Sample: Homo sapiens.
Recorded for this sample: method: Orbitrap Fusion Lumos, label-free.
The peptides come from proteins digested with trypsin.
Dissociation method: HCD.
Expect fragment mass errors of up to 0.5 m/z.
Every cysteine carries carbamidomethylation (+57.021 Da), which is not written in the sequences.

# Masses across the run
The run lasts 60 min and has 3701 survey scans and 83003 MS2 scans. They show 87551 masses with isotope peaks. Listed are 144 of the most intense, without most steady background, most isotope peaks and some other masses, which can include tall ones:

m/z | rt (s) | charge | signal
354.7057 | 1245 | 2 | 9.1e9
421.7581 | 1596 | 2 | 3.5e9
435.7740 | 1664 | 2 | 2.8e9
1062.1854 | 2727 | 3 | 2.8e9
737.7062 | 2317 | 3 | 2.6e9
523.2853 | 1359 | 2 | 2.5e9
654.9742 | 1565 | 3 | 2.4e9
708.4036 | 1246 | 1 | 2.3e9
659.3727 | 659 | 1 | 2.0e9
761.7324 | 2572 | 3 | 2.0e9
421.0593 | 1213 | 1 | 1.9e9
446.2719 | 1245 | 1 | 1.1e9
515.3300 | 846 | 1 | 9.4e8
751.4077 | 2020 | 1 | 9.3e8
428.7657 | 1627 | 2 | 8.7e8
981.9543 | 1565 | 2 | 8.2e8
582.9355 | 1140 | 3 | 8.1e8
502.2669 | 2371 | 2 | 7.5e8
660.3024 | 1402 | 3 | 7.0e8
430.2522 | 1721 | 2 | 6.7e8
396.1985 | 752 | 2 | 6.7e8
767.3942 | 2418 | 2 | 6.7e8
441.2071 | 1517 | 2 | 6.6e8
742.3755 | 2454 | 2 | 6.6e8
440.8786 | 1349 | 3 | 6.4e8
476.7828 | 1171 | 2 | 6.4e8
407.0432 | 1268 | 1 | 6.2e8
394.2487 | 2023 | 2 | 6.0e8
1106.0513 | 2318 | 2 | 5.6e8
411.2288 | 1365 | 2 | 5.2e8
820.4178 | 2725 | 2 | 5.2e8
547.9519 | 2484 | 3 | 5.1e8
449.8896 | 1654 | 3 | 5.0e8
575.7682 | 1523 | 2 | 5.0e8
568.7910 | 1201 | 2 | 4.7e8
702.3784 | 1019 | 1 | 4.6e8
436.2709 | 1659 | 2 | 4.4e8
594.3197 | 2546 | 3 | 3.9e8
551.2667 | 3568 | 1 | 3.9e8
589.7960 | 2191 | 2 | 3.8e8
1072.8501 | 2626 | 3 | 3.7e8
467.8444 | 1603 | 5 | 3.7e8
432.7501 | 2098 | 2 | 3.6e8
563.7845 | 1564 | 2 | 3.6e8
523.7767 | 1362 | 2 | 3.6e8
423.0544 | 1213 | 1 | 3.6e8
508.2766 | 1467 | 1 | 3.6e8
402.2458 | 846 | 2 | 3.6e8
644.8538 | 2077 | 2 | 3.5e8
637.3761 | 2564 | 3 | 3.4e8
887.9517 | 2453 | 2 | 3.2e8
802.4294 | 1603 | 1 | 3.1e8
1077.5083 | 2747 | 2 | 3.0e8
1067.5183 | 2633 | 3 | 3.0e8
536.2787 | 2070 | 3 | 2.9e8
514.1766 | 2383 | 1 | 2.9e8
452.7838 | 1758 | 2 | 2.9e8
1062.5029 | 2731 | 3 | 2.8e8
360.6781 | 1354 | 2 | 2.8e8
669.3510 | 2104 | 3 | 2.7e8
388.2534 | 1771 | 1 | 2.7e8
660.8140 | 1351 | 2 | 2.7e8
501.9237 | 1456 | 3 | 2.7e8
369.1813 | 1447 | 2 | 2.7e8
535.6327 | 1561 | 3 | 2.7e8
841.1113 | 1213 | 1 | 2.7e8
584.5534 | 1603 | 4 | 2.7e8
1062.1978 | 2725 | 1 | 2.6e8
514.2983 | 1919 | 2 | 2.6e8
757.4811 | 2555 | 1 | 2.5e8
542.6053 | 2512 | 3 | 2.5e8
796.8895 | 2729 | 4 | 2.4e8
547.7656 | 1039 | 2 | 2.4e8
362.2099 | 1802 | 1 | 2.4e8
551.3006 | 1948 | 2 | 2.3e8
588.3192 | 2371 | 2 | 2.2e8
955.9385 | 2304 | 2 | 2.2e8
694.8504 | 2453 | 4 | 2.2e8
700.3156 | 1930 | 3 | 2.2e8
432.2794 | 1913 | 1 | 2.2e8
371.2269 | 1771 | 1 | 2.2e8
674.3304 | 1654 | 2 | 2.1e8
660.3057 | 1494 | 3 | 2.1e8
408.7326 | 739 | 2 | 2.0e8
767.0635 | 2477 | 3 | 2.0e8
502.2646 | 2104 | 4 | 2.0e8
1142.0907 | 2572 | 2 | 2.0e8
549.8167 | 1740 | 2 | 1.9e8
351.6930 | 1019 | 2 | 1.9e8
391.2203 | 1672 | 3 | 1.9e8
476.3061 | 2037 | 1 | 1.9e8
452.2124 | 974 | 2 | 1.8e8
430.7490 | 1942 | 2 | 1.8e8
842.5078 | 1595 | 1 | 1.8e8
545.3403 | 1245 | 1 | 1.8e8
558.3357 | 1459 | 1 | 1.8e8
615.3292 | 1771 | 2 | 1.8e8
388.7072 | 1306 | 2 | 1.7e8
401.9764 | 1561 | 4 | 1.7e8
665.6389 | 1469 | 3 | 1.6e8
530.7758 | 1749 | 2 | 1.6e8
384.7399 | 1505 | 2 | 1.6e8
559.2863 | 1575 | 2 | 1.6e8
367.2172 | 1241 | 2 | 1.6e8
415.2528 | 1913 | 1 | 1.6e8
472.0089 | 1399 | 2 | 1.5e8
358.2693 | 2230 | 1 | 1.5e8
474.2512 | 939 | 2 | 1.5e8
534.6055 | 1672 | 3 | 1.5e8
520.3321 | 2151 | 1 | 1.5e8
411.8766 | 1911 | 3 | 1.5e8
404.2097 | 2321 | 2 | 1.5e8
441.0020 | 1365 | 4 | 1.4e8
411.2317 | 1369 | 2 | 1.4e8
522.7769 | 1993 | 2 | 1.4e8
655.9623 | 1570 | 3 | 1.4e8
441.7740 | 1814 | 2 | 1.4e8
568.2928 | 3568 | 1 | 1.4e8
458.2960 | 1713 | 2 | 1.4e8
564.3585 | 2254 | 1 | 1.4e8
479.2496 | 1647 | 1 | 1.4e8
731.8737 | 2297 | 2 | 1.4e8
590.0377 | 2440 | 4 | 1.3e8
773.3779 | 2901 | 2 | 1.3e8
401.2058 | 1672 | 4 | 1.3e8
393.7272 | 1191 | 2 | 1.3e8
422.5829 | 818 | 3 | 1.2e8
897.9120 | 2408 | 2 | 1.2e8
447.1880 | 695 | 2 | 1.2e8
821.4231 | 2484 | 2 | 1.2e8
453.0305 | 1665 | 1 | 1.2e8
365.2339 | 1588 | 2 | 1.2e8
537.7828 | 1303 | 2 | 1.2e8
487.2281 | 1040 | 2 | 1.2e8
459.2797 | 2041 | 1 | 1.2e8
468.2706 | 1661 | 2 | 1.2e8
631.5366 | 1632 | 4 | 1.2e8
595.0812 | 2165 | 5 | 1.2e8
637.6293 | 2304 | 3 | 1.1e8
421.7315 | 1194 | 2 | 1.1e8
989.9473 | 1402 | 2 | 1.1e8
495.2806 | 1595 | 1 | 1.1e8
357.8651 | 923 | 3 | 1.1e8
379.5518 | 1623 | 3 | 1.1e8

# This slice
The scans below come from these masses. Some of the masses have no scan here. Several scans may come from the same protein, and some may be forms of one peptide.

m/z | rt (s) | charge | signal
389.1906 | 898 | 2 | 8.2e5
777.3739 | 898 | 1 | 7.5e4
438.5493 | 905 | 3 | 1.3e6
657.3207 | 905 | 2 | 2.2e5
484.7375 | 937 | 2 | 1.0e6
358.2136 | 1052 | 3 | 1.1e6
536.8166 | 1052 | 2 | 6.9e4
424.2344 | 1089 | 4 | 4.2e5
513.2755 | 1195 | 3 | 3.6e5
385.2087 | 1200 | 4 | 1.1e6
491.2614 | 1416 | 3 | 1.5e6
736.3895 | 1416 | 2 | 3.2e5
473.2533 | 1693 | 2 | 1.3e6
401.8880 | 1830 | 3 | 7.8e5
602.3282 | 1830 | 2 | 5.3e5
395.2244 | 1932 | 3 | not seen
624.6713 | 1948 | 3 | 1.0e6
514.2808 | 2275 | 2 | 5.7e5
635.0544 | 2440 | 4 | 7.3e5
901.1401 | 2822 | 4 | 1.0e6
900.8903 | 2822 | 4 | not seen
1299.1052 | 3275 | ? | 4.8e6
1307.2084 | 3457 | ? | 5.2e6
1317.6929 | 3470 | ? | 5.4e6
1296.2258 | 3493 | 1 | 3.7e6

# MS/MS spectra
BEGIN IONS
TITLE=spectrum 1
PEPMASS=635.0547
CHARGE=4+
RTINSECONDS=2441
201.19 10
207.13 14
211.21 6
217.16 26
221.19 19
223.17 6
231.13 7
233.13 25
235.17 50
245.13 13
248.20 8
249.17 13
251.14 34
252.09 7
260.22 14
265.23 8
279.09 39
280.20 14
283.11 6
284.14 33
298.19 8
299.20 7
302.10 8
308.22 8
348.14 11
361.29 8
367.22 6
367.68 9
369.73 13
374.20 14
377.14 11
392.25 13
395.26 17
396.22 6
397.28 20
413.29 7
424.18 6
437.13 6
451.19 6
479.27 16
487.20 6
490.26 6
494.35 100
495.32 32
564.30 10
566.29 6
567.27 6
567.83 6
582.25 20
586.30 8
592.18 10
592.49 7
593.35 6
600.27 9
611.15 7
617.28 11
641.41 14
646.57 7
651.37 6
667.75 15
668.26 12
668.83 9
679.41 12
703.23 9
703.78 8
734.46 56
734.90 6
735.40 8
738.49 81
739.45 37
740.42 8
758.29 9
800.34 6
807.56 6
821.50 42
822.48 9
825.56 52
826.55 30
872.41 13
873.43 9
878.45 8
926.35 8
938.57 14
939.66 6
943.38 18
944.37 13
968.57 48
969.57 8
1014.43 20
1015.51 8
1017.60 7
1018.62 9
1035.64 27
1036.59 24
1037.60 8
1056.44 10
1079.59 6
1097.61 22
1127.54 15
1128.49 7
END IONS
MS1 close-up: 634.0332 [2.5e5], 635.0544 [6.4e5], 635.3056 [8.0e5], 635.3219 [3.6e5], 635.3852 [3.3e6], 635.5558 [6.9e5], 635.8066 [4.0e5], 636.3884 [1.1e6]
Fragment annotation: 251.14 = a_2 | 260.22 = y_2 | 279.09 = b_2 | 369.73 = y_6^2 | 374.20 = b_3-H2O | 392.25 = b_3 | 397.28 = y_3 | 413.29 = y_7^2 | 479.27 = b_8^2 | 494.35 = y_4 | 495.32 = y_4 iso1 | 641.41 = y_5 | 667.75 = b_11^2 | 703.23 = b_12^2 | 738.49 = y_6 | 739.45 = y_6 iso1 | 800.34 = b_14^2 | 807.56 = y_7-H2O | 825.56 = y_7 | 826.55 = y_7 iso1 | 938.57 = y_8 | 939.66 = y_8 iso1 | 1017.60 = y_9-H2O | 1018.62 = y_9-NH3 | 1035.64 = y_9
Possible identities:
1) YDLANQDHMMDAPPLSPFPHIK, firm, 99%
Source protein: Retinoblastoma-like protein 1 (RBL1, P28749)

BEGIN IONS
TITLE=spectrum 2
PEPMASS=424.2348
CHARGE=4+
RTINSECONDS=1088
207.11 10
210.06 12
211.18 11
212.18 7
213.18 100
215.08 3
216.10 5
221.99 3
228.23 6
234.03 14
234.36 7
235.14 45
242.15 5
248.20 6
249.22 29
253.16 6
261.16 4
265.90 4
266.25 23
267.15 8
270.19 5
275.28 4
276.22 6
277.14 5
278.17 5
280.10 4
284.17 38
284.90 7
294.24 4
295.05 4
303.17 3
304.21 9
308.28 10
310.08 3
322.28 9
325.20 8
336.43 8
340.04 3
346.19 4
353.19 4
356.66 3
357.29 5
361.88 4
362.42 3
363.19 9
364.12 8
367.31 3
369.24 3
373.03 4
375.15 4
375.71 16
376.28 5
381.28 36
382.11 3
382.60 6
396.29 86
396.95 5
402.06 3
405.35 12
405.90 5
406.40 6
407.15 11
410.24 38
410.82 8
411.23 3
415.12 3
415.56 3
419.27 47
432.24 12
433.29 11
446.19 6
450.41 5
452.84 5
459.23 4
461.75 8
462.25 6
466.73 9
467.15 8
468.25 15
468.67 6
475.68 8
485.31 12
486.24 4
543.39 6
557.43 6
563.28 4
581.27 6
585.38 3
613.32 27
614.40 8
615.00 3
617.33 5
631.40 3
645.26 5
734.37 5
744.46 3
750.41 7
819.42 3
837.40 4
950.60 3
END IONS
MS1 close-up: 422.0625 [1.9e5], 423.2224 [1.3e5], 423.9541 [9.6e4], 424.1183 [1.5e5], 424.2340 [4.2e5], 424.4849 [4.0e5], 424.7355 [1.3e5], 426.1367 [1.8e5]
Fragment annotation: 242.15 = a_2 | 266.25 = y_2-H2O | 270.19 = b_2 | 284.17 = y_2 | 357.29 = b_3 | 363.19 = y_3-H2O | 375.71 = b_6^2 | 381.28 = y_3 | 382.11 = y_3 iso1 | 419.27 = b_7^2 | 466.73 = b_8-H2O^2 | 468.25 = y_4 | 475.68 = b_8^2 or y_12^3 | 485.31 = b_4 | 486.24 = b_4 iso1 | 563.28 = y_5-H2O | 581.27 = y_5 | 613.32 = b_5 | 614.40 = b_5 iso1 | 744.46 = y_6 | 750.41 = b_6 | 837.40 = b_7 | 950.60 = b_8
Possible identities:
1) RISQQHSIYISPHK, firm, 99%
Source protein: Retinoblastoma-like protein 1 (RBL1, P28749)

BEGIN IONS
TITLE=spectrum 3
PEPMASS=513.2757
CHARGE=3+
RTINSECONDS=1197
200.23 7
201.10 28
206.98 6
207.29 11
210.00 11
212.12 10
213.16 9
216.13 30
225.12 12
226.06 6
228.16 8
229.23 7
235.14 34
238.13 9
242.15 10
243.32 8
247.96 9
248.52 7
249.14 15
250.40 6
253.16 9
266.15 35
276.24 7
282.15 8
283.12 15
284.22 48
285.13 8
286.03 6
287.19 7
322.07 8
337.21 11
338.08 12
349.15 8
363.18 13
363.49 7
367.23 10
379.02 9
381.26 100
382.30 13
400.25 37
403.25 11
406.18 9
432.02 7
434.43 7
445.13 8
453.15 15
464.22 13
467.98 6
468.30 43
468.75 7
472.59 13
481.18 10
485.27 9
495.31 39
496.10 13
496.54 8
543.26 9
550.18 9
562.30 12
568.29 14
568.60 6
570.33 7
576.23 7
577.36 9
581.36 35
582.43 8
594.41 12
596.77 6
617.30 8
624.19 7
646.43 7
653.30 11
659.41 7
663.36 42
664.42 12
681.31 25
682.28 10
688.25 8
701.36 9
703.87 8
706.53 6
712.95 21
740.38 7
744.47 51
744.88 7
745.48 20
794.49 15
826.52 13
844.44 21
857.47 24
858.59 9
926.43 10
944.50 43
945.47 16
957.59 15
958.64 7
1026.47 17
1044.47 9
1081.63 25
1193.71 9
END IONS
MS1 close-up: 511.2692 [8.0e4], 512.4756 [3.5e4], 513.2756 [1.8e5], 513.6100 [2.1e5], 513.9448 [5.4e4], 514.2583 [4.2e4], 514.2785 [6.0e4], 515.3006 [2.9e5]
Relative to scan 2, the neutral mass is about 156.10 Da lighter. Shared peaks include scan 2's y_2, y_3, y_4, y_5 and y_6. Shifted by that mass: that scan's b_3 to 201.10 (b_2 here), b_6 to 594.41 (b_5 here), b_7 to 681.31 (b_6 here), b_8 to 794.49 (b_7 here).
Fragment annotation: 201.10 = b_2 | 266.15 = y_2-H2O | 284.22 = y_2 | 381.26 = y_3 | 382.30 = y_3 iso1 | 468.30 = y_4 | 570.33 = b_10-H2O^2 | 581.36 = y_5 | 582.43 = y_5 iso1 | 594.41 = b_5 | 663.36 = b_6-H2O | 664.42 = b_6-H2O iso1 | 681.31 = b_6 | 682.28 = b_6 iso1 | 712.95 = y_12^2 | 744.47 = y_6 | 794.49 = b_7 | 857.47 = y_7 | 858.59 = y_7 iso1 | 944.50 = y_8 | 945.47 = y_8 iso1 | 957.59 = b_8 | 958.64 = b_8 iso1 | 1081.63 = y_9
Possible identities:
1) ISQQHSIYISPHK, firm, 99%
Source protein: Retinoblastoma-like protein 1 (RBL1, P28749)

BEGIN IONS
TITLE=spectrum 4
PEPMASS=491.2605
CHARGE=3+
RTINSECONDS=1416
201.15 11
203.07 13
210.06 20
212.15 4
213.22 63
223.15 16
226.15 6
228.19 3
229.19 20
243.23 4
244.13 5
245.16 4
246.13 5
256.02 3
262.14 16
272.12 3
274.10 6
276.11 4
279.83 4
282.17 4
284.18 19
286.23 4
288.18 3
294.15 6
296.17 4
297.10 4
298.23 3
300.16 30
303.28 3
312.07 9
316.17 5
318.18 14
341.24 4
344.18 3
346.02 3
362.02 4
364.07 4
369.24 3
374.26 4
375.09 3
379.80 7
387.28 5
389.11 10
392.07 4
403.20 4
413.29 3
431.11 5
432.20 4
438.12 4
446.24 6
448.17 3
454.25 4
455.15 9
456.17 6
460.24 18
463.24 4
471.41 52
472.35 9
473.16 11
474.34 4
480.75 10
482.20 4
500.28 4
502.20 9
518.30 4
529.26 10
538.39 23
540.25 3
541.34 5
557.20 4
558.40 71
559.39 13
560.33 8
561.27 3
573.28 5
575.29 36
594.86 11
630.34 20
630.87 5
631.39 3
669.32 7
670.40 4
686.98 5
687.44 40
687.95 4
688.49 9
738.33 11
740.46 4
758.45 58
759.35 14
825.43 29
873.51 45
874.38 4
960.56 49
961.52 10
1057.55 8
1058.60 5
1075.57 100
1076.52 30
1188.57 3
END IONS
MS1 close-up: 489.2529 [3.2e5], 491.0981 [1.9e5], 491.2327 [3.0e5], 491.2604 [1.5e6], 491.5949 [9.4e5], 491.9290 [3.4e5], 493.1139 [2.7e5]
Fragment annotation: 213.22 = b_2 | 284.18 = b_3 | 303.28 = y_2 | 374.26 = y_3 | 379.80 = y_7^2 | 471.41 = y_4 | 472.35 = y_4 iso1 | 480.75 = y_9^2 | 538.39 = y_10^2 | 558.40 = y_5 | 559.39 = y_5 iso1 | 594.86 = y_11^2 | 630.34 = y_12^2 | 686.98 = y_13^2 | 687.44 = y_6 | 758.45 = y_7 | 759.35 = y_7 iso1 | 873.51 = y_8 | 874.38 = y_8 iso1 | 960.56 = y_9 | 961.52 = y_9 iso1 | 1075.57 = y_10 | 1076.52 = y_10 iso1 | 1188.57 = y_11
Possible identities:
1) VIAIDSDAESPAKR, good, 90%
Source protein: Retinoblastoma-like protein 1 (RBL1, P28749)

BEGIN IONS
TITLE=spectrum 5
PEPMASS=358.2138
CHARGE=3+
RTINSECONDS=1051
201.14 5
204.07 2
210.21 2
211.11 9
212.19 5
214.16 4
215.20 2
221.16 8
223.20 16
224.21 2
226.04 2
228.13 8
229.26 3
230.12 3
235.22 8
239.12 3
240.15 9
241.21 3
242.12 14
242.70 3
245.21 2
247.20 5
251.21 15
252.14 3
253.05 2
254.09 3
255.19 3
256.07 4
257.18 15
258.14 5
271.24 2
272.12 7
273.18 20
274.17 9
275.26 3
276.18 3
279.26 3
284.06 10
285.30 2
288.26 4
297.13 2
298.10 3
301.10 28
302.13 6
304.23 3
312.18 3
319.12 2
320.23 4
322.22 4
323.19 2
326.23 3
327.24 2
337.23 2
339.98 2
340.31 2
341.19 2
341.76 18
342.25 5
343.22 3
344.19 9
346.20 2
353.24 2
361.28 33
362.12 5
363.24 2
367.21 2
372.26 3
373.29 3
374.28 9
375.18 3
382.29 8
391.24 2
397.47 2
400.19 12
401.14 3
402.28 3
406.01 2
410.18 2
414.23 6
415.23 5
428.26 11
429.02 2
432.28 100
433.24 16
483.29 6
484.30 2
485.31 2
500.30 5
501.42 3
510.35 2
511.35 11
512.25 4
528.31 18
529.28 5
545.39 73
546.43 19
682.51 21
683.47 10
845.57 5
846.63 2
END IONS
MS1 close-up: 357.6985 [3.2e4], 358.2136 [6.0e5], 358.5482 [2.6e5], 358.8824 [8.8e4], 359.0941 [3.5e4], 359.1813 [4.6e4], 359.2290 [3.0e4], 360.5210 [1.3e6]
Fragment annotation: 210.21 = b_2-H2O | 211.11 = b_2-NH3 | 228.13 = b_2 | 257.18 = y_2-NH3 | 273.18 = y_5^2 | 274.17 = y_2 | 341.76 = y_6^2 | 344.19 = y_3-NH3 | 361.28 = y_3 | 362.12 = y_3 iso1 | 374.28 = b_3-NH3 | 375.18 = b_3-NH3 iso1 | 391.24 = b_3 | 400.19 = b_7^2 | 432.28 = y_4 | 433.24 = y_4 iso1 | 528.31 = b_4 | 529.28 = b_4 iso1 | 545.39 = y_5 | 546.43 = y_5 iso1 | 682.51 = y_6 | 683.47 = y_6 iso1 | 845.57 = y_7 | 846.63 = y_7 iso1
Possible identities:
1) KVYHLASVR, firm, 99%
Source protein: Retinoblastoma-like protein 1 (RBL1, P28749)

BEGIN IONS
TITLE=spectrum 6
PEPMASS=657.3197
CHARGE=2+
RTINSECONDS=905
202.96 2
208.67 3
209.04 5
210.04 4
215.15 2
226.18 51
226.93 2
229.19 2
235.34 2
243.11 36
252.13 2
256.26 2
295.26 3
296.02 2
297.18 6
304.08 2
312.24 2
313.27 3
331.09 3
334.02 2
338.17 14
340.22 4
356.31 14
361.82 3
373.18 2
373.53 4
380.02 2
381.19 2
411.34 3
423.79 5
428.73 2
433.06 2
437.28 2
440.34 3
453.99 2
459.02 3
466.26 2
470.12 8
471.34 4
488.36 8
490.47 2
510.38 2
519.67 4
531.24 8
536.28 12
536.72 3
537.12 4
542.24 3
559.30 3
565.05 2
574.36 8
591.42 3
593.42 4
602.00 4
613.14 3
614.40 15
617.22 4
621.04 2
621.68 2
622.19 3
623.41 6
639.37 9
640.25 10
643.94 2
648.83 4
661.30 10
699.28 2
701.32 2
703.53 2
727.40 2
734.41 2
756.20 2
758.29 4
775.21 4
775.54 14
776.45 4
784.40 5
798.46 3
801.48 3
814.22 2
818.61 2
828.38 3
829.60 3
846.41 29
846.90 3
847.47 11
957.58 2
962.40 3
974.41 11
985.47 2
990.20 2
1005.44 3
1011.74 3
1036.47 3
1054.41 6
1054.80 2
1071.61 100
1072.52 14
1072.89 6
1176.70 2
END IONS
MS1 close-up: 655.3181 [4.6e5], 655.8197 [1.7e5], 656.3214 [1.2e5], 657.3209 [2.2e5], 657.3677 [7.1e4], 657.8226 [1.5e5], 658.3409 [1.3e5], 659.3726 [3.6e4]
Fragment annotation: 215.15 = a_2 | 226.18 = b_2-NH3 | 243.11 = b_2 | 312.24 = a_3 | 338.17 = y_2 | 340.22 = b_3 | 437.28 = y_3 | 536.28 = y_9^2 | 574.36 = y_4 | 661.30 = y_5 | 775.54 = y_6 | 776.45 = y_6 iso1 | 828.38 = y_7-H2O | 846.41 = y_7 | 974.41 = y_8 | 1071.61 = y_9 | 1072.52 = y_9 iso1
Possible identities:
1) NQPQANSHVYR, firm, 99%
Source protein: Retinoblastoma-like protein 1 (RBL1, P28749)

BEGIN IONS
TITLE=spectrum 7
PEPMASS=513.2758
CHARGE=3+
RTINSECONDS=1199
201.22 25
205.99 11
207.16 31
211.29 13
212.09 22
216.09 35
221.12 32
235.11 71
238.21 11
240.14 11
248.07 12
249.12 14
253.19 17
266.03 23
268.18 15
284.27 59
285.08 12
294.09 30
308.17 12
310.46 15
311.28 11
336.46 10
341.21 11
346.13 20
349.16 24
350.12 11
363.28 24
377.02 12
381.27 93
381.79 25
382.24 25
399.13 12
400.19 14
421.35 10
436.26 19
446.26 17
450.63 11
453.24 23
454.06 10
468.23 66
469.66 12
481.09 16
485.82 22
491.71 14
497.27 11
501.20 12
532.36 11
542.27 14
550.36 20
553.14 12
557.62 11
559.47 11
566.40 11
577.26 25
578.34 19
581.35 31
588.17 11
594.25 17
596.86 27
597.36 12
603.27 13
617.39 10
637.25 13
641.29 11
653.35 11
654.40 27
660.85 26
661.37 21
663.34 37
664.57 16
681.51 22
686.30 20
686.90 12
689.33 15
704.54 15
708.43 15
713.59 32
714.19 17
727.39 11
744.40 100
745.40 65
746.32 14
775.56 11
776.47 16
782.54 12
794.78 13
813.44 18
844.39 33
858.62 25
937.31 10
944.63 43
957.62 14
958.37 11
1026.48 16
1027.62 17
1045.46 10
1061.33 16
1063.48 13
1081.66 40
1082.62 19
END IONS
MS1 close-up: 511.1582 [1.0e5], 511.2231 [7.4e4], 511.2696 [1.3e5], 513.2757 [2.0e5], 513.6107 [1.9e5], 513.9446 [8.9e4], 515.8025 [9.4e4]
Same precursor as scan 3 and at about the same time. Shared peaks include that scan's b_8, y_2, y_3, y_4, y_5, y_6, y_8 and y_9.
Fragment annotation: 201.22 = b_2 | 284.27 = y_2 | 341.21 = b_6^2 | 363.28 = y_3-H2O | 381.27 = y_3 | 468.23 = y_4 | 581.35 = y_5 | 663.34 = b_6-H2O | 744.40 = y_6 | 776.47 = b_7-H2O | 944.63 = y_8 | 957.62 = b_8 | 1081.66 = y_9 | 1082.62 = y_9 iso1
Possible identities:
1) ISQQHSIYISPHK, firm, 99%
Source protein: Retinoblastoma-like protein 1 (RBL1, P28749)

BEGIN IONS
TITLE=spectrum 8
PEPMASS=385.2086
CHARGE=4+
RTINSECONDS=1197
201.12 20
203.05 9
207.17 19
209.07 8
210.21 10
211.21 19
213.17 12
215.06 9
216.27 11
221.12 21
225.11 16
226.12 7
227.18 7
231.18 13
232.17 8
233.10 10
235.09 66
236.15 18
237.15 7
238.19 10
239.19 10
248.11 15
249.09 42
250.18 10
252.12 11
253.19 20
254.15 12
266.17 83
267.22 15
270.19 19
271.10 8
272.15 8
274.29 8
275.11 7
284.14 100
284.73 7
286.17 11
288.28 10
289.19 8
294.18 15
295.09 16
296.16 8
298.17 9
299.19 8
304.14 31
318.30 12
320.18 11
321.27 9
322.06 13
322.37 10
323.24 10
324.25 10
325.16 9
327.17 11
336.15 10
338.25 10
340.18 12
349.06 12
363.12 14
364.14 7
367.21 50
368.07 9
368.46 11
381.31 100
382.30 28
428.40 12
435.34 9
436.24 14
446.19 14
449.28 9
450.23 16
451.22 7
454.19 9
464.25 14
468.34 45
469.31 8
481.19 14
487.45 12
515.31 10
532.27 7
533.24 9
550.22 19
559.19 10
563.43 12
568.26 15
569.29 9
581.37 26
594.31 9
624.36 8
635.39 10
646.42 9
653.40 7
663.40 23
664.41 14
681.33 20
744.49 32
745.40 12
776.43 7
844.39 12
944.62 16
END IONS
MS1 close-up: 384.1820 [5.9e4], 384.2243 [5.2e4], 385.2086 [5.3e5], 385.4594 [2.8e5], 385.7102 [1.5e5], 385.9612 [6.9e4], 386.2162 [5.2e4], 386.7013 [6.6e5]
The same neutral mass as scan 3, in a different charge state and at about the same time. The peaks in common include that scan's b_5, b_6, y_2, y_3, y_4, y_5, y_6 and y_8.
Fragment annotation: 201.12 = b_2 | 249.09 = y_6^3 | 266.17 = y_2-H2O | 284.14 = y_2 | 381.31 = y_3 | 382.30 = y_3 iso1 | 468.34 = y_4 | 469.31 = y_4 iso1 | 563.43 = y_5-H2O | 581.37 = y_5 | 594.31 = b_5 | 681.33 = b_6 | 744.49 = y_6 | 745.40 = y_6 iso1 | 776.43 = b_7-H2O | 944.62 = y_8
Possible identities:
1) ISQQHSIYISPHK, firm, 99%
Source protein: Retinoblastoma-like protein 1 (RBL1, P28749)

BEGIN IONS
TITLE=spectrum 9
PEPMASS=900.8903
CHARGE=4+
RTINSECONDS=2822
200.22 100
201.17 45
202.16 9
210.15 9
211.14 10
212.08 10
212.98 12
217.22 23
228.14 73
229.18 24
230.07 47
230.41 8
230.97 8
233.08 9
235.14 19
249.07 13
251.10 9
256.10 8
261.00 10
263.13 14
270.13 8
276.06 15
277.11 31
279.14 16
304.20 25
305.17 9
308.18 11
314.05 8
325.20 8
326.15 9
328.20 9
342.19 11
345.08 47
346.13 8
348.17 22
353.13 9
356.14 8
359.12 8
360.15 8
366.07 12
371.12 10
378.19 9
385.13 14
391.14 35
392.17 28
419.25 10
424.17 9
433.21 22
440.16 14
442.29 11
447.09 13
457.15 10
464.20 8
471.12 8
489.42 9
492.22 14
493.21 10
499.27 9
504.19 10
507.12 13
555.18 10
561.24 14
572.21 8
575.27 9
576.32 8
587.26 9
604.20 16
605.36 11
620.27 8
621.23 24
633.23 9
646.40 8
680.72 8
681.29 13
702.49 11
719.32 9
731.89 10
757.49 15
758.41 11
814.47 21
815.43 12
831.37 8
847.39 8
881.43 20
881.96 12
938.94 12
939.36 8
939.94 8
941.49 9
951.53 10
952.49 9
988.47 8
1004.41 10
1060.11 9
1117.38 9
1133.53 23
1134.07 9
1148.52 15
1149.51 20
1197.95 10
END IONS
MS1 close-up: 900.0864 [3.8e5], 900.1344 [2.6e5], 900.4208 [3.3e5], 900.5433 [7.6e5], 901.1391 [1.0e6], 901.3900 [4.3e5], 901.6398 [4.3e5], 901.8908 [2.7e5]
Fragment annotation: 200.22 = a_2 | 210.15 = b_2-H2O | 211.14 = b_2-NH3 | 217.22 = y_3^2 | 228.14 = b_2 | 304.20 = y_2 | 314.05 = a_3 | 325.20 = b_3-NH3 | 342.19 = b_3 | 433.21 = y_3 | 440.16 = b_4-NH3 | 457.15 = b_4 | 555.18 = b_5-NH3 | 561.24 = y_4 | 572.21 = b_5 | 680.72 = y_12^2 | 719.32 = b_6 | 757.49 = y_6 | 814.47 = y_7 | 815.43 = y_7 iso1 | 881.43 = y_16^2 | 938.94 = y_17^2 | 988.47 = y_9 | 1060.11 = y_19^2 | 1148.52 = y_10
Possible identities:
1) NINDDFEMIDCDLEDATKTPDCSSGPVKEER, firm, 99%
Source protein: Retinoblastoma-like protein 1 (RBL1, P28749)

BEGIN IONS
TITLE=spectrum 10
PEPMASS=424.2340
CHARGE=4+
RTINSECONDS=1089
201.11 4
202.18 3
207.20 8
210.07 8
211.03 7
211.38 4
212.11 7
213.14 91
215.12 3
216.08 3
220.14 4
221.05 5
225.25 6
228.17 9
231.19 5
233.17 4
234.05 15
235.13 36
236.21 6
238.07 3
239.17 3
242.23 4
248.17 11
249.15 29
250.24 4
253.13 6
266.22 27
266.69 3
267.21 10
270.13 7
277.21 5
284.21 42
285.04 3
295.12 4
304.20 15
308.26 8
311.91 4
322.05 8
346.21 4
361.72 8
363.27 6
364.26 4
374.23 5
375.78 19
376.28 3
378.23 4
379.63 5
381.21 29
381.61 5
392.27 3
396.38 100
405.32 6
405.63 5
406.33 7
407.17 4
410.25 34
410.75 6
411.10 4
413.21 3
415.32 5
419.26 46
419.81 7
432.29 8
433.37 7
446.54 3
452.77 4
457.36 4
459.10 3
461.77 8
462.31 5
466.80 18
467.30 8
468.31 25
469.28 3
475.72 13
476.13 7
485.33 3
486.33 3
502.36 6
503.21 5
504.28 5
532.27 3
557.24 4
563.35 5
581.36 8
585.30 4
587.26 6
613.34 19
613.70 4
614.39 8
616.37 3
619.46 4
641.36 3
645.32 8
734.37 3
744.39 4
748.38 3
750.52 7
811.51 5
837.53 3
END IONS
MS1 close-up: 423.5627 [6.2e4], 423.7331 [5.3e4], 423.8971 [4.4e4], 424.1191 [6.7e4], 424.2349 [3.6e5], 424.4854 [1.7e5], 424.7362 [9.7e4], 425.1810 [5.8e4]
The same precursor as scan 2 and at about the same time. The peaks in common include scan 2's b_6^2, b_7, b_7^2, y_2, y_3, y_4, y_5 and y_6.
Fragment annotation: 235.13 = y_4^2 | 266.22 = y_2-H2O | 270.13 = b_2 | 284.21 = y_2 | 375.78 = b_6^2 | 381.21 = y_3 | 419.26 = b_7^2 | 466.80 = b_8-H2O^2 | 468.31 = y_4 | 469.28 = y_4 iso1 | 475.72 = b_8^2 or y_12^3 | 485.33 = b_4 | 581.36 = y_5 | 613.34 = b_5 | 744.39 = y_6 | 837.53 = b_7
Possible identities:
1) RISQQHSIYISPHK, firm, 99%
Source protein: Retinoblastoma-like protein 1 (RBL1, P28749)

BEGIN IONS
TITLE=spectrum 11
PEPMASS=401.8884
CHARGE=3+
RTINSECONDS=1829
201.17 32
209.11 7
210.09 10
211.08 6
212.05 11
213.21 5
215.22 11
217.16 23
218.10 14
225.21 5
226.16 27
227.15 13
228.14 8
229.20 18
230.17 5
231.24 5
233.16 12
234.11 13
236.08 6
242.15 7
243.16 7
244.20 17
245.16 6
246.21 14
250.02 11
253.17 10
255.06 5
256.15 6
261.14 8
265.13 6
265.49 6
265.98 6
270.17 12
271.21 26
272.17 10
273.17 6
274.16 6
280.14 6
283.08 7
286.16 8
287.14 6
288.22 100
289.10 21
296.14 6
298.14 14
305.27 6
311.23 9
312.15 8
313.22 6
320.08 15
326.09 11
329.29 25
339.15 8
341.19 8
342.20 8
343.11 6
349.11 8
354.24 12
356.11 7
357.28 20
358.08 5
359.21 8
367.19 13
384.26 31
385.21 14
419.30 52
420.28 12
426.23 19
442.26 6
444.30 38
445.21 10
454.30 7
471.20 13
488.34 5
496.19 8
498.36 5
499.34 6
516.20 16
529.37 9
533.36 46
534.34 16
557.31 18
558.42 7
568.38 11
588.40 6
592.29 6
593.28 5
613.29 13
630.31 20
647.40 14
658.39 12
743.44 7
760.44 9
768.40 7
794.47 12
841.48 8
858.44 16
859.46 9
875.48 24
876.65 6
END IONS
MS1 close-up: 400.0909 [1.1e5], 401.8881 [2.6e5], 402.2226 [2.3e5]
Fragment annotation: 201.17 = b_2 | 271.21 = y_2-NH3 | 288.22 = y_2 | 311.23 = b_3-H2O | 329.29 = b_3 | 384.26 = b_7-H2O^2 | 419.30 = y_3 | 420.28 = y_3 iso1 | 444.30 = b_4 | 445.21 = b_4 iso1 | 533.36 = y_4 | 534.34 = y_4 iso1 | 557.31 = b_5 | 558.42 = b_5 iso1 | 647.40 = y_5 | 760.44 = y_6 | 875.48 = y_7 | 876.65 = y_7 iso1
Possible identities:
1) SLKDINNMIR, firm, 99%
Source protein: Retinoblastoma-like protein 1 (RBL1, P28749)

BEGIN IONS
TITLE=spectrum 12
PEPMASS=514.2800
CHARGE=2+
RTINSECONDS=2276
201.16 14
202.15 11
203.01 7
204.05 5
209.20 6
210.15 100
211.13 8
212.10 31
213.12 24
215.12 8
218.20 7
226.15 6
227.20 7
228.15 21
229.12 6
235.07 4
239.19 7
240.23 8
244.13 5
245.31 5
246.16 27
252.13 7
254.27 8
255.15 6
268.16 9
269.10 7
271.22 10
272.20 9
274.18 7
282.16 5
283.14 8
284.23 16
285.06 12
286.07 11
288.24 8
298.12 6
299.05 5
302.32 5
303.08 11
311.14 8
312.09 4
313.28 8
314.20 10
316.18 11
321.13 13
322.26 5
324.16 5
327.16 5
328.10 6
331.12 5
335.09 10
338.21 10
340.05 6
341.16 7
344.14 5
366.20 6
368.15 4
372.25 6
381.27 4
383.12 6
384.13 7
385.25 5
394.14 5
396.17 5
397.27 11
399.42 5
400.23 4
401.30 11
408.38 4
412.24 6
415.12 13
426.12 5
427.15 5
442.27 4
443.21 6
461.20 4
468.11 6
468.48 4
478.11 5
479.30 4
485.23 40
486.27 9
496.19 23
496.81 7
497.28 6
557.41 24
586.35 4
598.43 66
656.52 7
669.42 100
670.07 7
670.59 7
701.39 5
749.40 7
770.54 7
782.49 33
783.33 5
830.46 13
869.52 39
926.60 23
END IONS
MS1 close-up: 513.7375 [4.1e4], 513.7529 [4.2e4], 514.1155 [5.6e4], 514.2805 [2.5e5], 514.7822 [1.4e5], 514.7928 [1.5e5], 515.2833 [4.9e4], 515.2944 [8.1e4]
Fragment annotation: 218.20 = a_3 | 228.15 = b_3-H2O | 246.16 = b_3 | 321.13 = y_2-NH3 | 338.21 = y_2 | 412.24 = b_5-H2O | 485.23 = y_3 | 486.27 = y_3 iso1 | 598.43 = y_4 | 669.42 = y_5 | 782.49 = y_6 | 783.33 = y_6 iso1 | 869.52 = y_7 | 926.60 = y_8
Possible identities:
1) TGSLALFYR, firm, 99%
Source protein: Retinoblastoma-like protein 1 (RBL1, P28749)

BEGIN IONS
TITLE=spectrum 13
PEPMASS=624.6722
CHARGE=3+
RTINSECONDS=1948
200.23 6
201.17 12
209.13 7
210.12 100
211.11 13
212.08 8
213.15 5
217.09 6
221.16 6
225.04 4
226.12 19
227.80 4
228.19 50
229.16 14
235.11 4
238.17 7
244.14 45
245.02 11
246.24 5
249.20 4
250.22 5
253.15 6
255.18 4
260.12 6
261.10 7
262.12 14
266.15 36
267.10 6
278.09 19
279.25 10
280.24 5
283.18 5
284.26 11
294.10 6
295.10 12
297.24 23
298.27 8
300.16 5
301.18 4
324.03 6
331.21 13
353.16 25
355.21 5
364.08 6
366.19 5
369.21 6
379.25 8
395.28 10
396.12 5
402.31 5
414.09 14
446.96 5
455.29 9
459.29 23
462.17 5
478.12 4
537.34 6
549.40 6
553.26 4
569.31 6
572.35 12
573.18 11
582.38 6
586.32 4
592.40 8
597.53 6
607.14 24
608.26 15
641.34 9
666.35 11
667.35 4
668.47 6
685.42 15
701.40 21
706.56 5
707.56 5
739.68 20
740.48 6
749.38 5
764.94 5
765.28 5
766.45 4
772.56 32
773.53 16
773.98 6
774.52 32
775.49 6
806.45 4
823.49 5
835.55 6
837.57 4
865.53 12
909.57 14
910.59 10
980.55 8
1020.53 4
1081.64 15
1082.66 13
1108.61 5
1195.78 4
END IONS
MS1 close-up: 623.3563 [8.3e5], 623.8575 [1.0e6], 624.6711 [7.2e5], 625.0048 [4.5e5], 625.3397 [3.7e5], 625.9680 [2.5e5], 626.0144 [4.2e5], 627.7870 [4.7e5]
Fragment annotation: 200.23 = a_2 | 210.12 = b_2-H2O | 226.12 = y_2-H2O | 228.19 = b_2 | 244.14 = y_2 | 297.24 = b_3-H3PO4 | 331.21 = y_3 | 395.28 = b_3 | 402.31 = y_4 | 455.29 = y_9^2 | 459.29 = y_5 | 572.35 = y_6 | 641.34 = y_13^2 | 668.47 = y_7-NH3 | 685.42 = y_7 | 739.68 = y_15^2 | 772.56 = y_8 | 773.53 = y_8 iso1 | 773.98 = y_16-H3PO4^2 | 865.53 = b_9-H3PO4 | 909.57 = y_9 | 910.59 = y_9 iso1 | 980.55 = y_10 | 1081.64 = y_11 | 1082.66 = y_11 iso1
Possible identities:
1) VKS(+79.97)PVSLTAHSLIGASPK, firm, 98%
Source protein: Retinoblastoma-like protein 1 (RBL1, P28749)

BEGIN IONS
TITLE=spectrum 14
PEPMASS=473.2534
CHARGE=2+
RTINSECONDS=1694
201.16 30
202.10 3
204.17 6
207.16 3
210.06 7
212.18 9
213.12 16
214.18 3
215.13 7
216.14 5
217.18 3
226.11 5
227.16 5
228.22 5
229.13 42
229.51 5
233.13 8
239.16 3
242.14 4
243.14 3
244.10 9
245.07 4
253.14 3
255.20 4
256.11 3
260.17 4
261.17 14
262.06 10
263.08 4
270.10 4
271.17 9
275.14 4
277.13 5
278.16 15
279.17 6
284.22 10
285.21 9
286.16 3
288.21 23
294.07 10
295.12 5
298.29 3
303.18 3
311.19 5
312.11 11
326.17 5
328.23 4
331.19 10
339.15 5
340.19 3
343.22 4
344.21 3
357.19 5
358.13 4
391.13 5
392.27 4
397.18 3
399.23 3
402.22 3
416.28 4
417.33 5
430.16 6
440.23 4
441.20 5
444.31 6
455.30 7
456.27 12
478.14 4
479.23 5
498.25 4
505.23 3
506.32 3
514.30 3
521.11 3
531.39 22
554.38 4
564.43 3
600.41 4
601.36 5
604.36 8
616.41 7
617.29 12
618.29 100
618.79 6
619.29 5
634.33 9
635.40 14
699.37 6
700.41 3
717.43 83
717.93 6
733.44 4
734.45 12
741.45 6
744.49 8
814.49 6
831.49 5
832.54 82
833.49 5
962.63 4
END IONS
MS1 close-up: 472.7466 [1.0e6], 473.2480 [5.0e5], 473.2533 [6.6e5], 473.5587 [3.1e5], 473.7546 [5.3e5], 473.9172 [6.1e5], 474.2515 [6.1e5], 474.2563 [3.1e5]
Fragment annotation: 201.16 = a_2 | 229.13 = b_2 | 271.17 = y_2-NH3 | 288.21 = y_2 | 328.23 = b_3 | 399.23 = y_3-H2O | 417.33 = y_3 | 514.30 = y_4-NH3 | 531.39 = y_4 | 601.36 = y_5-NH3 | 618.29 = y_5 | 699.37 = y_6-H2O | 717.43 = y_6 | 832.54 = y_7 | 833.49 = y_7 iso1
Possible identities:
1) LDVSNELR, firm, 99%
Source protein: Retinoblastoma-like protein 1 (RBL1, P28749)

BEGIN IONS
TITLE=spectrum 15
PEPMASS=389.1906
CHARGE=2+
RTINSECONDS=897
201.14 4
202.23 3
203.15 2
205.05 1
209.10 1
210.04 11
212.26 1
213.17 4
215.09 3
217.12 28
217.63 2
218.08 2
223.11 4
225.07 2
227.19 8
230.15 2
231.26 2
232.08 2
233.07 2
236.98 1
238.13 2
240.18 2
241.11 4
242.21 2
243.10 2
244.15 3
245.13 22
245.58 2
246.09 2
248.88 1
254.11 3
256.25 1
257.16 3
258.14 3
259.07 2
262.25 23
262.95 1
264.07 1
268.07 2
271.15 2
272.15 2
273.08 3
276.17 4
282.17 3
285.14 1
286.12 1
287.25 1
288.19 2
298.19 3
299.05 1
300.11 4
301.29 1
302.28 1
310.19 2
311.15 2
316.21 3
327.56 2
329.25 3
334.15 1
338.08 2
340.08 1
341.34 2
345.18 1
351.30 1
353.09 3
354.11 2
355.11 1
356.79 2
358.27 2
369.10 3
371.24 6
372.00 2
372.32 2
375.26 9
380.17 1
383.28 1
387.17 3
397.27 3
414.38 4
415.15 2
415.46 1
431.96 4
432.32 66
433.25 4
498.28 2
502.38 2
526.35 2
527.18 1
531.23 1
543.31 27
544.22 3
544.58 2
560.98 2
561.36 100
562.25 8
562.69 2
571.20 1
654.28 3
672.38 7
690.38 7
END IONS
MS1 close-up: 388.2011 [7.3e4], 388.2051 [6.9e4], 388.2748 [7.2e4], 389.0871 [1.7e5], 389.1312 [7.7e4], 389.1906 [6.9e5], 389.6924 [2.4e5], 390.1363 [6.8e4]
Fragment annotation: 217.12 = b_2 | 244.15 = y_2-H2O | 245.13 = y_2-NH3 | 262.25 = y_2 | 358.27 = y_3-NH3 | 375.26 = y_3 | 414.38 = y_4-H2O | 432.32 = y_4 | 433.25 = y_4 iso1 | 543.31 = y_5-H2O | 561.36 = y_5 | 562.25 = y_5 iso1 | 672.38 = y_6-H2O | 690.38 = y_6
Possible identities:
1) SEEGLSR, good, 85%
2) something unlisted, speculative, 15%
Source protein: Retinoblastoma-like protein 1 (RBL1, P28749)

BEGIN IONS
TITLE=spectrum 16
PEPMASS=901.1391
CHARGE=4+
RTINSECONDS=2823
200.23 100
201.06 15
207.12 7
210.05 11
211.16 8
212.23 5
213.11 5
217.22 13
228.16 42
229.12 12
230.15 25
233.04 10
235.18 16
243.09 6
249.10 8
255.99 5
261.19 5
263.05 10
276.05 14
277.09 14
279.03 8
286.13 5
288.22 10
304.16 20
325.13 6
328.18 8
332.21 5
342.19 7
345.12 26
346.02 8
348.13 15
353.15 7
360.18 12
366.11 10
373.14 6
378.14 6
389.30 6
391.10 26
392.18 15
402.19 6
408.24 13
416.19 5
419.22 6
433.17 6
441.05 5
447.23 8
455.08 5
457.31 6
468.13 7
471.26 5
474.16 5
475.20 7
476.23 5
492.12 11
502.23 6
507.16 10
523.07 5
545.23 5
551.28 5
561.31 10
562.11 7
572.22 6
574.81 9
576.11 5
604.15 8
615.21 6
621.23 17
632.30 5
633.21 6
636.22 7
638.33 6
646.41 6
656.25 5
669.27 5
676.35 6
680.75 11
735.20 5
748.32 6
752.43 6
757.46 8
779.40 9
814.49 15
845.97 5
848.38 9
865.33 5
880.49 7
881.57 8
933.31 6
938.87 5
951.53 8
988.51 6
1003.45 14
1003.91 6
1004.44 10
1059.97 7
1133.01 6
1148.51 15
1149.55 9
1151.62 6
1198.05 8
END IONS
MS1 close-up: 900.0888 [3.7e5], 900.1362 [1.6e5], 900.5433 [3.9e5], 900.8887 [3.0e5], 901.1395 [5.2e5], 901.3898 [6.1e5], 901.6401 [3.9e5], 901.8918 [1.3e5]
Fragment annotation: 200.23 = a_2 | 210.05 = b_2-H2O | 217.22 = y_3^2 | 228.16 = b_2 | 286.13 = y_2-H2O | 304.16 = y_2 | 342.19 = b_3 | 433.17 = y_3 | 457.31 = b_4 | 561.31 = y_4 | 572.22 = b_5 | 574.81 = y_10^2 | 680.75 = y_12^2 | 757.46 = y_6 | 814.49 = y_7 | 845.97 = y_15^2 | 848.38 = b_7 | 881.57 = y_16^2 | 988.51 = y_9 | 1003.45 = y_18^2 | 1059.97 = y_19^2 | 1148.51 = y_10 | 1149.55 = y_10 iso1
Possible identities:
1) NINDDFEMIDCDLEDATKTPDCSSGPVKEER isolated at M+1, firm, 99%
Source protein: Retinoblastoma-like protein 1 (RBL1, P28749)

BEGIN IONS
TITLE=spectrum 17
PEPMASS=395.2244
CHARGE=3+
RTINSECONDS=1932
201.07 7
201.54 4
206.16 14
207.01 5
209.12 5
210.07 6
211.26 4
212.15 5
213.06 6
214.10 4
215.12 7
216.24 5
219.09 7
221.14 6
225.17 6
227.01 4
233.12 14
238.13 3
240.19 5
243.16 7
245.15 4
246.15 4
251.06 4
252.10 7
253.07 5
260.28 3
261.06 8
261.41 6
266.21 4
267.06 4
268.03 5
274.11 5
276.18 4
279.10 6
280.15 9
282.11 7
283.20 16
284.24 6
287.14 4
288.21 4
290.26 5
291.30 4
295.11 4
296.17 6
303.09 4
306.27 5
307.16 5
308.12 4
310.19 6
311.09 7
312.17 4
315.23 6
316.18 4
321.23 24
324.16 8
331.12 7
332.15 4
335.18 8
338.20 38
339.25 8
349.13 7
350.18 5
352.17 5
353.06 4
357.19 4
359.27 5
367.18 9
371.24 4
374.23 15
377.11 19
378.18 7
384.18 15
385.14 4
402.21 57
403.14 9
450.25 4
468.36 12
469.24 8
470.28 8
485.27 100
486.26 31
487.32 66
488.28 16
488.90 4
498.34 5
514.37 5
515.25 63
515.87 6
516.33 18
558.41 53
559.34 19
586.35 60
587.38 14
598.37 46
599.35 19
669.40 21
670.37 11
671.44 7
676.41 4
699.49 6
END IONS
Relative to scan 12, this peptide measures about 156.11 Da heavier. Recurring here: that scan's y_2, y_3, y_4 and y_5. Shifted by that mass: scan 12's b_3 to 402.21 (b_4 here).
Fragment annotation: 315.23 = b_3 | 321.23 = y_2-NH3 | 335.18 = y_5^2 | 338.20 = y_2 | 374.23 = a_4 | 384.18 = b_4-H2O | 385.14 = b_4-H2O iso1 | 402.21 = b_4 | 403.14 = b_4 iso1 | 485.27 = y_3 | 486.26 = y_3 iso1 | 515.25 = b_5 | 586.35 = b_6 | 587.38 = b_6 iso1 | 598.37 = y_4 | 599.35 = y_4 iso1 | 669.40 = y_5 | 670.37 = y_5 iso1 | 699.49 = b_7
Possible identities:
1) RTGSLALFYR, firm, 99%
Source protein: Retinoblastoma-like protein 1 (RBL1, P28749)

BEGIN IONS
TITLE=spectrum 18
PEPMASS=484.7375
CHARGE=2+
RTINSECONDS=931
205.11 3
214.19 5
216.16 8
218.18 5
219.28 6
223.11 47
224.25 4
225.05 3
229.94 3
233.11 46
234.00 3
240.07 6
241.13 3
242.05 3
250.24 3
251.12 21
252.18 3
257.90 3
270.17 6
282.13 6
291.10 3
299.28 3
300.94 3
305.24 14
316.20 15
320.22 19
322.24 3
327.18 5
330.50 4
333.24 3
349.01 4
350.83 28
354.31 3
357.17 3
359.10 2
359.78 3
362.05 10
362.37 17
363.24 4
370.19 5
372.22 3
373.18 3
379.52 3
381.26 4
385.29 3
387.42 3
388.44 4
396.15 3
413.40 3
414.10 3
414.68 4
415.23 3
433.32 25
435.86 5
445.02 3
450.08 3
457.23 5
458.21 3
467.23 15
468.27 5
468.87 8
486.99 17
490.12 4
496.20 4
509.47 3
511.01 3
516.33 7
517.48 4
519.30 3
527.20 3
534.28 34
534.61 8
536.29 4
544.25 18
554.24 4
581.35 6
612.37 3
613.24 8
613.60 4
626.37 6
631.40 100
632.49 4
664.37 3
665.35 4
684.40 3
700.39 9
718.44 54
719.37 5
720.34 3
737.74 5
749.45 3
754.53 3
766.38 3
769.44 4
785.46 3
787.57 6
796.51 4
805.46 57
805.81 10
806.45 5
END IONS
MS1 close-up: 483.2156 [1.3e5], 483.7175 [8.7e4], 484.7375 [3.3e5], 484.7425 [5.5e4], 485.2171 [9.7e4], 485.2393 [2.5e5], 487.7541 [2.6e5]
Fragment annotation: 218.18 = y_2 | 223.11 = a_2 | 233.11 = b_2-H2O | 251.12 = b_2 | 305.24 = y_3 | 316.20 = y_7^2 | 320.22 = b_3-H2O | 350.83 = y_8-H2O^2 | 362.37 = y_4 | 363.24 = y_4 iso1 | 433.32 = y_5 | 516.33 = y_6-H2O | 534.28 = y_6 | 536.29 = b_5 | 631.40 = y_7 | 632.49 = y_7 iso1 | 664.37 = b_7 | 700.39 = y_8-H2O | 718.44 = y_8 | 719.37 = y_8 iso1 | 805.46 = y_9
Possible identities:
1) YSSPTAGSAK, firm, 99%
Source protein: Retinoblastoma-like protein 1 (RBL1, P28749)

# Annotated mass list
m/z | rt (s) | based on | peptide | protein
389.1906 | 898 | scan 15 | SEEGLSR | RBL1
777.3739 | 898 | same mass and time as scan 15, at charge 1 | SEEGLSR | RBL1
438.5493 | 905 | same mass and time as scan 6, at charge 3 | NQPQANSHVYR | RBL1
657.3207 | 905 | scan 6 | NQPQANSHVYR | RBL1
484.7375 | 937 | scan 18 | YSSPTAGSAK | RBL1
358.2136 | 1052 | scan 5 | KVYHLASVR | RBL1
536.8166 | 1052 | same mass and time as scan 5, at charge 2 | KVYHLASVR | RBL1
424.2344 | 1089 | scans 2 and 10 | RISQQHSIYISPHK | RBL1
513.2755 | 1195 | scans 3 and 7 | ISQQHSIYISPHK | RBL1
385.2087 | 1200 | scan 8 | ISQQHSIYISPHK | RBL1
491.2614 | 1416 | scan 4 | VIAIDSDAESPAKR | RBL1
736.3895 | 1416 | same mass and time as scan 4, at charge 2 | VIAIDSDAESPAKR | RBL1
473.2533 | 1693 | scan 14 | LDVSNELR | RBL1
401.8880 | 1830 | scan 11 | SLKDINNMIR | RBL1
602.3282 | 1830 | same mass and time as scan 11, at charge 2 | SLKDINNMIR | RBL1
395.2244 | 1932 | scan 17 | RTGSLALFYR | RBL1
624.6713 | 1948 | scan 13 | VKS(+79.97)PVSLTAHSLIGASPK | RBL1
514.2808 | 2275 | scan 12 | TGSLALFYR | RBL1
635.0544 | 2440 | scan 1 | YDLANQDHMMDAPPLSPFPHIK | RBL1
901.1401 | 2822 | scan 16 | NINDDFEMIDCDLEDATKTPDCSSGPVKEER isolated at M+1 | RBL1
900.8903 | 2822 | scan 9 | NINDDFEMIDCDLEDATKTPDCSSGPVKEER | RBL1
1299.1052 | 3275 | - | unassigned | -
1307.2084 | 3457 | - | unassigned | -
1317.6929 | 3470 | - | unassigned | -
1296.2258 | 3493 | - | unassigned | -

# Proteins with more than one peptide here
- Scans 1, 2, 3, 4, 5, 6, 7, 8, 9, 10, 11, 12, 13, 14, 15, 16, 17 and 18: 14 peptides of Retinoblastoma-like protein 1 (RBL1, P28749). These scans cover residues 543-549, 648-657, 747-764, 784-802, 810-817, 870-880, 897-927, 949-970, 978-991, 1013-1022 and 1032-1045 of its 1068 residues.